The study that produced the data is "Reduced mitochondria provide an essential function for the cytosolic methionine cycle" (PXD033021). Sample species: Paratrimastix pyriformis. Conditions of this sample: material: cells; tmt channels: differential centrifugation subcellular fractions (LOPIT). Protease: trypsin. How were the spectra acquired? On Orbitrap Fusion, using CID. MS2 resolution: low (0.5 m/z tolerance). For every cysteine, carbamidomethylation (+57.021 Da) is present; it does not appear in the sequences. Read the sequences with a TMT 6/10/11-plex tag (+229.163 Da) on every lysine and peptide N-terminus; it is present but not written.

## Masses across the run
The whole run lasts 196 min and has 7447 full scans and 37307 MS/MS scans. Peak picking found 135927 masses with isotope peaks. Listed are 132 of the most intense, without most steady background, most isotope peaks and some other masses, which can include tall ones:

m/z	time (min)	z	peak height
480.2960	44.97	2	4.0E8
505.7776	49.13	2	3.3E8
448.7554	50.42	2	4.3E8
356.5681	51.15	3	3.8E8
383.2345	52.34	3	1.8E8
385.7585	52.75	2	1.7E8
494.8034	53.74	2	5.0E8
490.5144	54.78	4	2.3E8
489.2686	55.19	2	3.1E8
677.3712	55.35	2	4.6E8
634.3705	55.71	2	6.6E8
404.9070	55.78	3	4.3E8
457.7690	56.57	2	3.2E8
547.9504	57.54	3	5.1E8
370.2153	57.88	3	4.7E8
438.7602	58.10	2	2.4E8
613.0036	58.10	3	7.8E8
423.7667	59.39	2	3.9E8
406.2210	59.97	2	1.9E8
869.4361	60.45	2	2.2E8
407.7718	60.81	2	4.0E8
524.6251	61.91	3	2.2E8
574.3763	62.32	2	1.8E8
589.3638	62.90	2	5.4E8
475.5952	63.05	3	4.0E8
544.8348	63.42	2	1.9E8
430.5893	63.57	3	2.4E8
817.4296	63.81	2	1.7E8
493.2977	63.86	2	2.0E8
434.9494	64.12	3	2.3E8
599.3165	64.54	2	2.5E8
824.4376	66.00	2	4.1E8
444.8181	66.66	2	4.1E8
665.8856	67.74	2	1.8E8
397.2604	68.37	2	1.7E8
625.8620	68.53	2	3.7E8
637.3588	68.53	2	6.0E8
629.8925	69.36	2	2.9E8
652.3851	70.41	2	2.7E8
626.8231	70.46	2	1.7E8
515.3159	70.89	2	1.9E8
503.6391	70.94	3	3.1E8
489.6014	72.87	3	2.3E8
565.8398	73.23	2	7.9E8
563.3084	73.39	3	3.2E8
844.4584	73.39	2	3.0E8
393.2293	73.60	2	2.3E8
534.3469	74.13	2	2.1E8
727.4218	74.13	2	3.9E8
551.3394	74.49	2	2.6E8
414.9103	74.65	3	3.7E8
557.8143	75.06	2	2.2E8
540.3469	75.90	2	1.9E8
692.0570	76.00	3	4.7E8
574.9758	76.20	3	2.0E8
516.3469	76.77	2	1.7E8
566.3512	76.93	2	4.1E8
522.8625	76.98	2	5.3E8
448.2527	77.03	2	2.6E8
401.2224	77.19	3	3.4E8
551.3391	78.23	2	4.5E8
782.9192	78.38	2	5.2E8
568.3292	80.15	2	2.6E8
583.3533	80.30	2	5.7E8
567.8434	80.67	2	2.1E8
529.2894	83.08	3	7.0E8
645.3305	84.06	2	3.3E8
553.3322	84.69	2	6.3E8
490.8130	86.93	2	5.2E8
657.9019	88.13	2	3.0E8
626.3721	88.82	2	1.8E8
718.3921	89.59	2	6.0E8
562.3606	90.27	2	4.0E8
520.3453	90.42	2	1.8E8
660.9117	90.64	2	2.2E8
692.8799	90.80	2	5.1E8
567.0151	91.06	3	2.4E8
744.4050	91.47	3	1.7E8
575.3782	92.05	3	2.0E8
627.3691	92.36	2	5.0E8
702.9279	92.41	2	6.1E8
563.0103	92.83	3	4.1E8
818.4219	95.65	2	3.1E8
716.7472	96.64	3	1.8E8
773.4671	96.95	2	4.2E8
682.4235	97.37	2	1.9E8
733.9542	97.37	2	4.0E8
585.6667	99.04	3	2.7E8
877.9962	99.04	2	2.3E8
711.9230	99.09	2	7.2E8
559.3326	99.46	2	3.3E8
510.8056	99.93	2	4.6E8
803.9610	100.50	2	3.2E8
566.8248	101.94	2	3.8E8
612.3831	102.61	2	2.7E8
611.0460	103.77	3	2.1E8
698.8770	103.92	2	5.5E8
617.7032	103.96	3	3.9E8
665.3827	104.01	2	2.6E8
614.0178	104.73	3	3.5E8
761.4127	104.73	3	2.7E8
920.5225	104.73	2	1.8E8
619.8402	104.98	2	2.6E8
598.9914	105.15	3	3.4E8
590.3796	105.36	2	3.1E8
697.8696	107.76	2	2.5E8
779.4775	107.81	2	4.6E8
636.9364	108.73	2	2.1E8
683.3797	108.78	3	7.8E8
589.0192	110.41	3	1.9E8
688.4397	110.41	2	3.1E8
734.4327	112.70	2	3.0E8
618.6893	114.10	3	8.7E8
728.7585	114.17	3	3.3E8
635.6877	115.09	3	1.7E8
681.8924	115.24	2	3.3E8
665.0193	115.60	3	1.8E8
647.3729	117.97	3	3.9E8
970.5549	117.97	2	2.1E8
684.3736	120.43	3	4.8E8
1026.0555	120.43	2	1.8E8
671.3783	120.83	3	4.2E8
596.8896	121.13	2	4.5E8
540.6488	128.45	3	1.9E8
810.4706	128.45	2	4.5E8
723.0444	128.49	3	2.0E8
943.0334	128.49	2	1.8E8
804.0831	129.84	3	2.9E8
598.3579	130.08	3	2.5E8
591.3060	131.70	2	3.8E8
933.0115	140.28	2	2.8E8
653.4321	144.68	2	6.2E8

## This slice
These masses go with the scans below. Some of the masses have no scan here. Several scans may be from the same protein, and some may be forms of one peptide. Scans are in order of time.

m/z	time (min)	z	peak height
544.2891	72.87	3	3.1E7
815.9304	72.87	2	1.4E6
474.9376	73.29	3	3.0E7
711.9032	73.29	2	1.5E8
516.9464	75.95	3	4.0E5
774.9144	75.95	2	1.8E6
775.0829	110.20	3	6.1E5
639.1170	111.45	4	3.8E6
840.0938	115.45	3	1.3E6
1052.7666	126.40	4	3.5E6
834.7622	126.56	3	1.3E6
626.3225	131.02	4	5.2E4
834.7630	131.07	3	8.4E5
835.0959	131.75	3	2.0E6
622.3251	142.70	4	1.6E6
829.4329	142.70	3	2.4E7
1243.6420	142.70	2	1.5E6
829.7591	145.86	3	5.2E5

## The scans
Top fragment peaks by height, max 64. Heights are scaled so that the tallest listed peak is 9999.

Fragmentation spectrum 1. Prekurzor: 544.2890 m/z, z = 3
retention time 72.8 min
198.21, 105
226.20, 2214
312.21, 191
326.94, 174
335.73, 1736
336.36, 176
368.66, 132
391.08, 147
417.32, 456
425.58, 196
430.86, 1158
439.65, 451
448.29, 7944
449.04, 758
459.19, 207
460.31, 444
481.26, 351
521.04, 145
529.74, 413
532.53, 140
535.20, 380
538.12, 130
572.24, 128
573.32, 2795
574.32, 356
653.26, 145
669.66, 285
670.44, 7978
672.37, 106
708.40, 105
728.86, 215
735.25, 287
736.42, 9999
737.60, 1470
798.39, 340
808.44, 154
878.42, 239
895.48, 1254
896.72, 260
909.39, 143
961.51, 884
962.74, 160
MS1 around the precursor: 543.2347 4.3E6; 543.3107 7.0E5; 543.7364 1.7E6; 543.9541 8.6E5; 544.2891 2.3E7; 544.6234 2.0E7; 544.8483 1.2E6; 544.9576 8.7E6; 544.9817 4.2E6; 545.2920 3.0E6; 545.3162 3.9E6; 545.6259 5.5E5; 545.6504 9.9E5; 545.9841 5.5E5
Fragment assignments: 459.19: y3 +FHR, 670.44: y5 +PN, 335.73: y5 2+, 798.39: y6 +Q, 895.48: y7 +P, 448.29: y7 2+, 460.31: b2 +TE, 736.42: b4 +LY, 417.32: b5 2+ +P, 961.51: b6 +Q, 481.26: b6 2+, 728.86: b10 2+, 878.42: y7-NH3, 573.32: y4 or b3, 737.60: b4 isotope
Call: TELYPQPNFHR
Match confidence: 99%

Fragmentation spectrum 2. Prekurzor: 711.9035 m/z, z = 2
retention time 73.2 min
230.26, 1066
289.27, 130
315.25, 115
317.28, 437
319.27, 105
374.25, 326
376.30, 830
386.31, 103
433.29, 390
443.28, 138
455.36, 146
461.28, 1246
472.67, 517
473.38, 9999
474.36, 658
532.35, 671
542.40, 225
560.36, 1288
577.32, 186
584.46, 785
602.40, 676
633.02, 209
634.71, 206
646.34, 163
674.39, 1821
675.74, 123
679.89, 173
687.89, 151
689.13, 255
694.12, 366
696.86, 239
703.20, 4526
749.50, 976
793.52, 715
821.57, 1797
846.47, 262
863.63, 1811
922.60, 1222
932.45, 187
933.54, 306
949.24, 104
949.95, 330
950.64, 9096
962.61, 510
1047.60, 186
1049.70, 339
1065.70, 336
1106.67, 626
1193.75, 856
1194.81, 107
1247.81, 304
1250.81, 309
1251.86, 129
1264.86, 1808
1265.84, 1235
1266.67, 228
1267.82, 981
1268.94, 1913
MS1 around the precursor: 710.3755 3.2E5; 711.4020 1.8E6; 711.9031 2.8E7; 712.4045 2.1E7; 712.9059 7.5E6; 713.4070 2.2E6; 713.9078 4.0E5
Fragment assignments: 376.30: y1 +K, 473.38: y2 +P, 602.40: y3 +E, 749.50: y4 +F, 863.63: y5 +N, 962.61: y6 +V, 1049.70: y7 +S, 1106.67: y8 +G, 317.28: b1 +S, 374.25: b2 +G, 461.28: b3 +S, 560.36: b4 +V, 674.39: b5 +N, 821.57: b6 +F, 950.64: b7 +E, 1047.60: b8 +P, 455.36: y2-H2O, 584.46: y3-H2O, 846.47: y5-NH3, 443.28: b3-H2O, 542.40: b4-H2O, 933.54: b7-NH3, 289.27: a1, 433.29: a3, 532.35: a4, 793.52: a6, 922.60: a7, 703.20: precursor-H2O 2+, 474.36: y2 isotope
Call: SGSVNFEPK
Match confidence: 99%

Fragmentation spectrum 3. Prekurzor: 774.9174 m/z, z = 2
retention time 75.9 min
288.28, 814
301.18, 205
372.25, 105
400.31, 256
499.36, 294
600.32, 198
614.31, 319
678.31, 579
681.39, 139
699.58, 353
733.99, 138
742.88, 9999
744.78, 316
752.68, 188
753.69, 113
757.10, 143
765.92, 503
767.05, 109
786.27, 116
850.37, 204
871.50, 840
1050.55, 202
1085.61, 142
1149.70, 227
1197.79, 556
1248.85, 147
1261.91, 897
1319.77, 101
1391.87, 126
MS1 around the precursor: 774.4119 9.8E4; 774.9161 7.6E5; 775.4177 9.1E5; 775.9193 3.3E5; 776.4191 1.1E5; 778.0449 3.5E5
Fragment assignments: 288.28: y2 +IR, 678.31: y5 +M[Oxidation]QD, 850.37: y7 +GD, 1050.55: y9 +TV, 1149.70: y10 +V, 301.18: b1 +A, 400.31: b2 +V, 499.36: b3 +V, 699.58: b5 +TV, 871.50: b7 +GD, 1261.91: b10 +M[Oxidation]QD, 765.92: precursor-H2O 2+
Call: AVVTVGDM[Oxidation]QDIR
Match confidence: 99%

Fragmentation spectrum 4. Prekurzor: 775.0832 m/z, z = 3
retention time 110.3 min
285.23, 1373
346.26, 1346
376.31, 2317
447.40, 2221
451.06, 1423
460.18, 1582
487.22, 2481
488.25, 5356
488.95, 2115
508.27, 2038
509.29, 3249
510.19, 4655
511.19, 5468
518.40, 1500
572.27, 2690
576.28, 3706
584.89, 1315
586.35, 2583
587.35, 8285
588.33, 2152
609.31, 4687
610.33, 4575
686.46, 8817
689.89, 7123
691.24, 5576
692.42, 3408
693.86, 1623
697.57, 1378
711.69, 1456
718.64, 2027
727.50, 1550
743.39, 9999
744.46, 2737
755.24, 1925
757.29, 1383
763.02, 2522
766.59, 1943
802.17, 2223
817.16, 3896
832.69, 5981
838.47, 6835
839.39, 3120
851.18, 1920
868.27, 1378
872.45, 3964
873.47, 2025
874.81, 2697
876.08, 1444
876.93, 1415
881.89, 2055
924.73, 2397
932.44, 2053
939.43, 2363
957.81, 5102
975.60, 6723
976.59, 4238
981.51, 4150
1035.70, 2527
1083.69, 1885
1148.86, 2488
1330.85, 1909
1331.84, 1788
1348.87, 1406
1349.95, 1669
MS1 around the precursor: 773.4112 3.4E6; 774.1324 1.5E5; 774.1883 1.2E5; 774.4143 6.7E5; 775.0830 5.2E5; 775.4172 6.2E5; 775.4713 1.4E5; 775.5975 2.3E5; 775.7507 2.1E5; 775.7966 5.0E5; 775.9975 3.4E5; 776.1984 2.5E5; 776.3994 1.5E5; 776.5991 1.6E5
Fragment assignments: 376.31: y1 +K, 447.40: y2 +A, 576.28: y3 +E, 691.24: y4 +D, 346.26: y4 2+, 838.47: y5 +F, 975.60: y6 +H, 488.25: y6 2+, 508.27: y11 3+, 584.89: y13 3+ +QT, 572.27: b3 +IND, 872.45: b6 +QTA, 518.40: b7 2+ +Y, 743.39: b11 2+, 817.16: b12 2+ +F, 874.81: b13 2+ +D, 939.43: b14 2+ +E, 609.31: b9-H2O 2+, 839.39: y5 isotope, 873.47: b6 isotope, 976.59: y6 isotope
Call: INDQTAYLSIHFDEAK
Match confidence: 99%

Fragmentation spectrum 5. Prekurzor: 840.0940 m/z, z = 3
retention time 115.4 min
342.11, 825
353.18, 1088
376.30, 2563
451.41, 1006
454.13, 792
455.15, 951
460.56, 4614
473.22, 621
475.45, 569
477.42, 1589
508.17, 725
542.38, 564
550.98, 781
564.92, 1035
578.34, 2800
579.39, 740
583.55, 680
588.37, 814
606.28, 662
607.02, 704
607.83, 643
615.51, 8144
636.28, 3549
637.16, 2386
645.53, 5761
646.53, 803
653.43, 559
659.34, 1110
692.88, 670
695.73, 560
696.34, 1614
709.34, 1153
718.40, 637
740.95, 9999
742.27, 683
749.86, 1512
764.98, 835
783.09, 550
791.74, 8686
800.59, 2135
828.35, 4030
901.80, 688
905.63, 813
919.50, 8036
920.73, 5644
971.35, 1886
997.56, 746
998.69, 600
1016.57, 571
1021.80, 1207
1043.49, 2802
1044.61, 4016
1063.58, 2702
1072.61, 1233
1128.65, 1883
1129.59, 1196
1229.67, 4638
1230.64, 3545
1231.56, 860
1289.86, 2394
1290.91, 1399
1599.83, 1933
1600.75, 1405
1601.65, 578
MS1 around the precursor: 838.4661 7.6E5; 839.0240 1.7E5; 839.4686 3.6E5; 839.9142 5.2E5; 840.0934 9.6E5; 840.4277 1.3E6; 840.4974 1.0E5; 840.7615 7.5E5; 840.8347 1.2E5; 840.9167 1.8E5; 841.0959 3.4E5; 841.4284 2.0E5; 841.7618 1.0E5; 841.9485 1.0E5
Fragment assignments: 376.30: y1 +K, 477.42: y2 +T, 578.34: y3 +T, 709.34: y4 +M, 919.50: y6 +PL, 460.56: y6 2+, 1289.86: y10, 645.53: y10 2+, 696.34: y11 2+ +T, 1128.65: b7, 564.92: b7 2+, 1229.67: b8 +T, 615.51: b8 2+, 764.98: b11 2+ +PDS, 1599.83: b12 +A, 800.59: b12 2+, 905.63: b14 2+ +PL, 971.35: b15 2+ +M, 1021.80: b16 2+ +T, 901.80: y6-H2O, 997.56: b6-H2O, 791.74: b12-H2O 2+, 579.39: y3 isotope, 998.69: b6-H2O isotope, 1129.59: b7 isotope, 1230.64: b8 isotope, 1290.91: y10 isotope, 1600.75: b12 isotope
Call: M[Oxidation]TFQDM[Oxidation]ITPDSAPLMTTK
Match confidence: 90%

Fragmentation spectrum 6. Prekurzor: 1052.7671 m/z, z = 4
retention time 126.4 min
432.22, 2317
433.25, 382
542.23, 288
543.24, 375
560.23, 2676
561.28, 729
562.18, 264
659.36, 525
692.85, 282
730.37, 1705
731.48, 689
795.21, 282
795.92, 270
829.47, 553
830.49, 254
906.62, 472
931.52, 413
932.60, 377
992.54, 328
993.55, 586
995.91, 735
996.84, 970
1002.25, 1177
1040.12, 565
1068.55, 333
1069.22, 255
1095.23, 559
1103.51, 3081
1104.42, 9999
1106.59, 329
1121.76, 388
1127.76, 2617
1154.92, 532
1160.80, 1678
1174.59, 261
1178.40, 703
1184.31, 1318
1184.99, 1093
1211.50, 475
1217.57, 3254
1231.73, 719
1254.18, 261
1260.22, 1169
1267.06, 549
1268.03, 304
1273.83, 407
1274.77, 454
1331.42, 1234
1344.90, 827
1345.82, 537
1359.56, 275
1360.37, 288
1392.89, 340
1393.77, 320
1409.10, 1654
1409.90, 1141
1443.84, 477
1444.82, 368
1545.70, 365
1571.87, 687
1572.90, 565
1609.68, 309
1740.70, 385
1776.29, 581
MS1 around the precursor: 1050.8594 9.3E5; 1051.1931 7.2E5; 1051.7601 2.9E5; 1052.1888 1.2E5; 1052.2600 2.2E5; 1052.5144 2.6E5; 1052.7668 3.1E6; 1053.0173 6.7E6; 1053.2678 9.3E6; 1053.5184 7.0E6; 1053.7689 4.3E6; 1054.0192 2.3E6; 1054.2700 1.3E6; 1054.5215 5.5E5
Fragment assignments: 432.22: y3 +PCR, 560.23: y4 +Q, 659.36: y5 +V, 730.37: y6 +A, 829.47: y7 +V, 992.54: y8 +Y, 1002.25: y19 2+, 906.62: b6, 692.85: b10 2+, 931.52: b14 2+, 1103.51: b18 2+, 1409.10: b25 2+, 542.23: y4-H2O, 543.24: y4-NH3, 1571.87: b12-NH3, 433.25: y3 isotope, 561.28: y4 isotope, 731.48: y6 isotope, 830.49: y7 isotope, 1572.90: b12-NH3 isotope
Call: TIHPLDVYTN[Deamidated]GFCLESGAPGTAQGVGSQQYVAVQPCR
Match confidence: 80%
Could also be: other (20%)

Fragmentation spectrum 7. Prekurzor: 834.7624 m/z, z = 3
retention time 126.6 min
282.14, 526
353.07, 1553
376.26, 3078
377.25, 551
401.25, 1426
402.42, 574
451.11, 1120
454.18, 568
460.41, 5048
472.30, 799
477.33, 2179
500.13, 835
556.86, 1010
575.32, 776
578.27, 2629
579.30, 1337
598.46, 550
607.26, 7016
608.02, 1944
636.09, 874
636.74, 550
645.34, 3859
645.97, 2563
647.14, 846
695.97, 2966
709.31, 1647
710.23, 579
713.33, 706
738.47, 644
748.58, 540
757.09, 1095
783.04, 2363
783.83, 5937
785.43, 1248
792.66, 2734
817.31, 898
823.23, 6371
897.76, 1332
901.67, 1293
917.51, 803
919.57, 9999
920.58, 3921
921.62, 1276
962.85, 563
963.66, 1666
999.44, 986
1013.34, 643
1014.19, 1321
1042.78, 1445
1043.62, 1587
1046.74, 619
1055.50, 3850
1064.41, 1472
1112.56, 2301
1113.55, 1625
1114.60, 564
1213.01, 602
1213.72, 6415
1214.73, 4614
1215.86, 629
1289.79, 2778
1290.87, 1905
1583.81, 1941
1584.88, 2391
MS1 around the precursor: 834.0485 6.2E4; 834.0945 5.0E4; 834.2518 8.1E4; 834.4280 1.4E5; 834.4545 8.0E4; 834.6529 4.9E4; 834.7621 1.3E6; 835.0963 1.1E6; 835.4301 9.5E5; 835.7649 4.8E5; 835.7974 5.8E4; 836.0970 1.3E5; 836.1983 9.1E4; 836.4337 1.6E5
Against scan 5, this peptide measures about 15.99 Da lighter. The peaks in common include scan 5's y1, y2, y3, y4, y6, y10, y10 2+ and y11 2+. Shifted by that mass, divided by the ion's charge: that scan's b7 to 1112.56, b7 2+ to 556.86, b8 to 1213.72, b11 2+ to 757.09, b12 to 1583.81.
Fragment assignments: 376.26: y1 +K, 477.33: y2 +T, 578.27: y3 +T, 709.31: y4 +M, 919.57: y6 +PL, 1289.79: y10, 645.34: y10 2+, 695.97: y11 2+ +T, 999.44: b6, 1112.56: b7 +I, 556.86: b7 2+, 1213.72: b8 +T, 713.33: b10 2+ +PD, 757.09: b11 2+ +S, 1583.81: b12 +A, 792.66: b12 2+, 897.76: b14 2+ +PL, 962.85: b15 2+ +M, 1064.41: b17 2+ +TT, 901.67: y6-H2O, 460.41: y6 2+ or y2-NH3, 607.26: b3-H2O or b8 2+, 579.30: y3 isotope, 710.23: y4 isotope, 920.58: y6 isotope, 1113.55: b7 isotope, 1214.73: b8 isotope, 1290.87: y10 isotope
Call: M[Oxidation]TFQDMITPDSAPLMTTK
Match confidence: 75%
Could also be: MTFQDM[Oxidation]ITPDSAPLMTTK (20%)

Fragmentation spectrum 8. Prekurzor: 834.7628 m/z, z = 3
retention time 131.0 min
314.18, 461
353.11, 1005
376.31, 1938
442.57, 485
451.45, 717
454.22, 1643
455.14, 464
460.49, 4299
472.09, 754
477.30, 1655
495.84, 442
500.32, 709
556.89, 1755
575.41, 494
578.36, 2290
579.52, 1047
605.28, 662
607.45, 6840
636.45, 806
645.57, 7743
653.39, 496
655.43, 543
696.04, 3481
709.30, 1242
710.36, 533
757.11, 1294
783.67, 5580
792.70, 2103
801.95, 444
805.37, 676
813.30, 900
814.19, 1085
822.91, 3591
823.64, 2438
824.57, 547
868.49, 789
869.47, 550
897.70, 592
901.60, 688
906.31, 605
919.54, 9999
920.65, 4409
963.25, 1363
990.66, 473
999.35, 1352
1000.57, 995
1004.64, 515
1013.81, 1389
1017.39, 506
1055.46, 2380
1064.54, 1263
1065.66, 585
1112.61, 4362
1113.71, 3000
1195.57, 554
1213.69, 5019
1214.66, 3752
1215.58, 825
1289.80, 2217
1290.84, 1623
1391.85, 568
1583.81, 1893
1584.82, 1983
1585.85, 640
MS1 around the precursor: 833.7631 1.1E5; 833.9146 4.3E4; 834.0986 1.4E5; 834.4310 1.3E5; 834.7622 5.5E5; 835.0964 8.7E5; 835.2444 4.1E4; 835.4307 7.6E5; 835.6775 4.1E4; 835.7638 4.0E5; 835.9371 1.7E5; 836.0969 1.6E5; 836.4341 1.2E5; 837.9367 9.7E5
Against scan 5, this peptide measures about 15.99 Da lighter. Recurring here: that scan's y1, y2, y3, y6, y6 2+, y10, y10 2+ and y11 2+. Moved by the same mass, divided by the ion's charge: that scan's b7 to 1112.61, b7 2+ to 556.89, b8 to 1213.69, b11 2+ to 757.11, b12 to 1583.81.
Fragment assignments: 376.31: y1 +K, 477.30: y2 +T, 578.36: y3 +T, 919.54: y6 +PLM, 460.49: y6 2+, 990.66: y7 +A, 495.84: y7 2+, 1289.80: y10 +PDS, 645.57: y10 2+, 696.04: y11 2+ +T, 868.49: b5, 500.32: b6 2+ +M, 1112.61: b7 +I, 556.89: b7 2+, 1213.69: b8 +T, 757.11: b11 2+ +PDS, 1583.81: b12 +A, 792.70: b12 2+, 897.70: b14 2+ +PL, 963.25: b15 2+ +M, 1013.81: b16 2+ +T, 901.60: y6-H2O, 636.45: y10-H2O 2+, 1195.57: b8-H2O, 783.67: b12-H2O 2+, 607.45: b3-H2O or b8 2+, 579.52: y3 isotope, 869.47: b5 isotope, 920.65: y6 isotope, 1113.71: b7 isotope, 1214.66: b8 isotope, 1290.84: y10 isotope, 1584.82: b12 isotope
Call: M[Oxidation]TFQDMITPDSAPLMTTK
Match confidence: 95%
Could also be: MTFQDM[Oxidation]ITPDSAPLMTTK (5%)

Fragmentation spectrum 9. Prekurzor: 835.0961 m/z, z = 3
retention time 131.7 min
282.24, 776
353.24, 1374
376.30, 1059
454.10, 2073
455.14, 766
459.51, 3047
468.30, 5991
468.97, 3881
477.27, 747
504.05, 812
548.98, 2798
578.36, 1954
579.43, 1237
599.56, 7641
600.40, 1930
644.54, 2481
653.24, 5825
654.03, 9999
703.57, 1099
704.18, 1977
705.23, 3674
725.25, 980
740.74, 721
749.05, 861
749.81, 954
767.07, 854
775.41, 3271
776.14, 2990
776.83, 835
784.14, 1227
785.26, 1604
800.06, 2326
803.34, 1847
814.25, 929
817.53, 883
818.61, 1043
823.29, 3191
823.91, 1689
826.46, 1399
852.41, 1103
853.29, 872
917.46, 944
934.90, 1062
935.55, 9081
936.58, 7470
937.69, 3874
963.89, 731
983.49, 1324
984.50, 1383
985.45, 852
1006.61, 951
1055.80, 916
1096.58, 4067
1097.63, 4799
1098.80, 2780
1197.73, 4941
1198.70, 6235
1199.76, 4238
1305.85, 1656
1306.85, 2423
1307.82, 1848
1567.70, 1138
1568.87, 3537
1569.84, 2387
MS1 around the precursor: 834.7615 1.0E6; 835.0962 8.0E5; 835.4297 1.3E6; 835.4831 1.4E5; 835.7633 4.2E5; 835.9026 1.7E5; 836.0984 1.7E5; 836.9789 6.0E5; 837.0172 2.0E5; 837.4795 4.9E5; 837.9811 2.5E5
Fragment assignments: 376.30: y1 +K, 477.27: y2 +T, 578.36: y3 +T, 725.25: y4 +M[Oxidation], 935.55: y6 +PL, 468.30: y6 2+, 1006.61: y7 +A, 504.05: y7 2+, 1305.85: y10 +PDS, 653.24: y10 2+, 704.18: y11 2+ +T, 852.41: b5, 983.49: b6 +M, 1096.58: b7 +I, 548.98: b7 2+, 1197.73: b8 +T, 599.56: b8 2+, 705.23: b10 2+ +PD, 749.05: b11 2+ +S, 1567.70: b12 +A, 644.54: y10-H2O 2+, 740.74: b11-NH3 2+, 775.41: b12-H2O 2+, 823.91: b13-H2O 2+
Call: MTFQDMITPDSAPLM[Oxidation]TTK via the M+1 peak
Match confidence: 99%

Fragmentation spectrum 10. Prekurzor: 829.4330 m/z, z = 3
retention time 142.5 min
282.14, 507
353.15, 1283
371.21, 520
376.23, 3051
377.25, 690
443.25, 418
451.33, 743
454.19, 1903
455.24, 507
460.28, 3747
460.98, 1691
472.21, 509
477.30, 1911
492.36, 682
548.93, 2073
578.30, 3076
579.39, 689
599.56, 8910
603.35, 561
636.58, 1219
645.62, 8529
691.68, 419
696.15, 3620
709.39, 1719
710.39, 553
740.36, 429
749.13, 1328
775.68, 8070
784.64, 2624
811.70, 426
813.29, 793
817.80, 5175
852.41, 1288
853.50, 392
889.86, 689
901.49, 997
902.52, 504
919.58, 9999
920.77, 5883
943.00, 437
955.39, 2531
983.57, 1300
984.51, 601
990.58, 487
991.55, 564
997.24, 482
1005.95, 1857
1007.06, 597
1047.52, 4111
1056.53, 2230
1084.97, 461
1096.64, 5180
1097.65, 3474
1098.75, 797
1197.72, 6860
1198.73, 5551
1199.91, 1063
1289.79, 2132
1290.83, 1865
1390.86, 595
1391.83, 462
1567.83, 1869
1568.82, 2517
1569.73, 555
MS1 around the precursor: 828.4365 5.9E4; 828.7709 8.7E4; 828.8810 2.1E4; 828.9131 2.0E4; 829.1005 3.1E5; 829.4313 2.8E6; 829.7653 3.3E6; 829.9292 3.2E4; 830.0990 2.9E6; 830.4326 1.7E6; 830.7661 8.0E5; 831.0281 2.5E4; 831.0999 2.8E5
Compared with scan 8, the neutral mass is about 15.99 Da lighter. The peaks in common include that scan's y1, y2, y3, y6, y7, y10, y10 2+ and y11 2+. Moved by the same mass, divided by the ion's charge: that scan's b5 to 852.41, b7 to 1096.64, b7 2+ to 548.93, b8 to 1197.72, b11 2+ to 749.13.
Fragment assignments: 376.23: y1 +K, 477.30: y2 +T, 578.30: y3 +T, 709.39: y4 +M, 919.58: y6 +PL, 990.58: y7 +A, 1289.79: y10 +PDS, 645.62: y10 2+, 1390.86: y11 +T, 696.15: y11 2+, 817.80: y13 2+ +MI, 852.41: b5, 983.57: b6 +M, 1096.64: b7 +I, 548.93: b7 2+, 1197.72: b8 +T, 599.56: b8 2+, 749.13: b11 2+ +PDS, 1567.83: b12 +A, 784.64: b12 2+, 1005.95: b16 2+, 901.49: y6-H2O, 636.58: y10-H2O 2+, 775.68: b12-H2O 2+, 460.28: y6 2+ or y2-NH3, 955.39: b15 2+ or a6, 377.25: y1 isotope, 579.39: y3 isotope, 710.39: y4 isotope, 853.50: b5 isotope, 920.77: y6 isotope, 984.51: b6 isotope, 1097.65: b7 isotope, 1198.73: b8 isotope, 1290.83: y10 isotope, 1391.83: y11 isotope
Call: MTFQDMITPDSAPLMTTK
Match confidence: 99%

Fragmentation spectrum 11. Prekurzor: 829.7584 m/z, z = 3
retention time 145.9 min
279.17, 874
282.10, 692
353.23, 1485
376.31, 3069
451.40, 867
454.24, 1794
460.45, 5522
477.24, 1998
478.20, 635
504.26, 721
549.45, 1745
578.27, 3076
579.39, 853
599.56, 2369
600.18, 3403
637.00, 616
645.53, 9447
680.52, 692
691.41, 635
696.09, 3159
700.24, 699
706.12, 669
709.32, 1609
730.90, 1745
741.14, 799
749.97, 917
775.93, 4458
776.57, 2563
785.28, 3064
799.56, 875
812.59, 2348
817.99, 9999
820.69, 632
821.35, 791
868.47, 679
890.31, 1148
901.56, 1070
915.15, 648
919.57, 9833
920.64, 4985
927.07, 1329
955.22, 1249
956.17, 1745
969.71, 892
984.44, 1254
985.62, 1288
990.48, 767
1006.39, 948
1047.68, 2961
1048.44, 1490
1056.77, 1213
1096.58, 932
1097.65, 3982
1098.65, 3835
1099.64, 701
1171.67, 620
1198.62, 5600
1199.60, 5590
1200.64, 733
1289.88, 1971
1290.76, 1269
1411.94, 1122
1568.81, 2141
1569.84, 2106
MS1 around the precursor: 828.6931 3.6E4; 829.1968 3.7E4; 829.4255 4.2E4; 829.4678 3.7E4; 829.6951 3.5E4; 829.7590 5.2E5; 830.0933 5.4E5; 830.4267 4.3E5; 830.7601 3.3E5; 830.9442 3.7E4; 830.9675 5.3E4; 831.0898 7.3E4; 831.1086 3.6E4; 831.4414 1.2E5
Relative to scan 10, this peptide measures about 0.98 Da heavier. Recurring here: scan 10's y3, y4, y6, y7, y10, y10 2+, y11 2+ and y13 2+.
Fragment assignments: 376.31: y1 +K, 477.24: y2 +T, 578.27: y3 +T, 709.32: y4 +M, 919.57: y6 +PL, 460.45: y6 2+, 990.48: y7 +A, 1289.88: y10 +PDS, 645.53: y10 2+, 696.09: y11 2+ +T, 817.99: y13 2+ +MI, 984.44: b6, 1097.65: b7 +I, 549.45: b7 2+, 1198.62: b8 +T, 706.12: b10 2+ +PD, 1568.81: b12 +SA, 785.28: b12 2+, 890.31: b14 2+ +PL, 1006.39: b16 2+ +MT, 1056.77: b17 2+ +T, 691.41: y4-H2O, 901.56: y6-H2O, 775.93: b12-H2O 2+, 1047.68: b17-H2O 2+, 478.20: y2 isotope, 579.39: y3 isotope, 920.64: y6 isotope, 1290.76: y10 isotope, 1569.84: b12 isotope
Call: MTFQ[Deamidated]DMITPDSAPLMTTK
Match confidence: 90%

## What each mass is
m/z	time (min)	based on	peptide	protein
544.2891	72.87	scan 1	TELYPQPNFHR	DOMON domain-containing protein (A0ABQ8UWN4)
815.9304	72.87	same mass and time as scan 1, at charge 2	TELYPQPNFHR	DOMON domain-containing protein (A0ABQ8UWN4)
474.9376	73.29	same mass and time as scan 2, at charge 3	SGSVNFEPK	DOMON domain-containing protein (A0ABQ8UWN4)
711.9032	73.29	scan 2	SGSVNFEPK	DOMON domain-containing protein (A0ABQ8UWN4)
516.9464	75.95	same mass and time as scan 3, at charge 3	AVVTVGDM[Oxidation]QDIR	DOMON domain-containing protein (A0ABQ8UWN4)
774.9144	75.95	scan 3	AVVTVGDM[Oxidation]QDIR	DOMON domain-containing protein (A0ABQ8UWN4)
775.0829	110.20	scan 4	INDQTAYLSIHFDEAK	DOMON domain-containing protein (A0ABQ8UWN4)
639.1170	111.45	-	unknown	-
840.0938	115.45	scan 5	M[Oxidation]TFQDM[Oxidation]ITPDSAPLMTTK	DOMON domain-containing protein (A0ABQ8UWN4)
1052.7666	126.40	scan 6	TIHPLDVYTN[Deamidated]GFCLESGAPGTAQGVGSQQYVAVQPCR (uncertain)	DOMON domain-containing protein (A0ABQ8UWN4), if the peptide is right
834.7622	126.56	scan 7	M[Oxidation]TFQDMITPDSAPLMTTK (site uncertain)	DOMON domain-containing protein (A0ABQ8UWN4)
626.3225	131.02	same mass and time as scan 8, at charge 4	M[Oxidation]TFQDMITPDSAPLMTTK (site uncertain)	DOMON domain-containing protein (A0ABQ8UWN4)
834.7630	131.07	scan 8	M[Oxidation]TFQDMITPDSAPLMTTK (site uncertain)	DOMON domain-containing protein (A0ABQ8UWN4)
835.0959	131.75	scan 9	MTFQDMITPDSAPLM[Oxidation]TTK via the M+1 peak	DOMON domain-containing protein (A0ABQ8UWN4)
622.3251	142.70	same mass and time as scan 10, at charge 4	MTFQDMITPDSAPLMTTK	DOMON domain-containing protein (A0ABQ8UWN4)
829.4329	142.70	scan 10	MTFQDMITPDSAPLMTTK	DOMON domain-containing protein (A0ABQ8UWN4)
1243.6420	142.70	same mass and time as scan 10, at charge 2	MTFQDMITPDSAPLMTTK	DOMON domain-containing protein (A0ABQ8UWN4)
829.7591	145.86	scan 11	MTFQ[Deamidated]DMITPDSAPLMTTK	DOMON domain-containing protein (A0ABQ8UWN4)

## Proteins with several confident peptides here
- Scans 1, 2, 3, 4, 5, 7, 8, 9, 10 and 11: 5 peptides of DOMON domain-containing protein (PAPYR_83, A0ABQ8UWN4). These scans cover residues 16-26, 89-100, 109-124 and 139-165 of its 278 residues. Scan 6 may belong here too.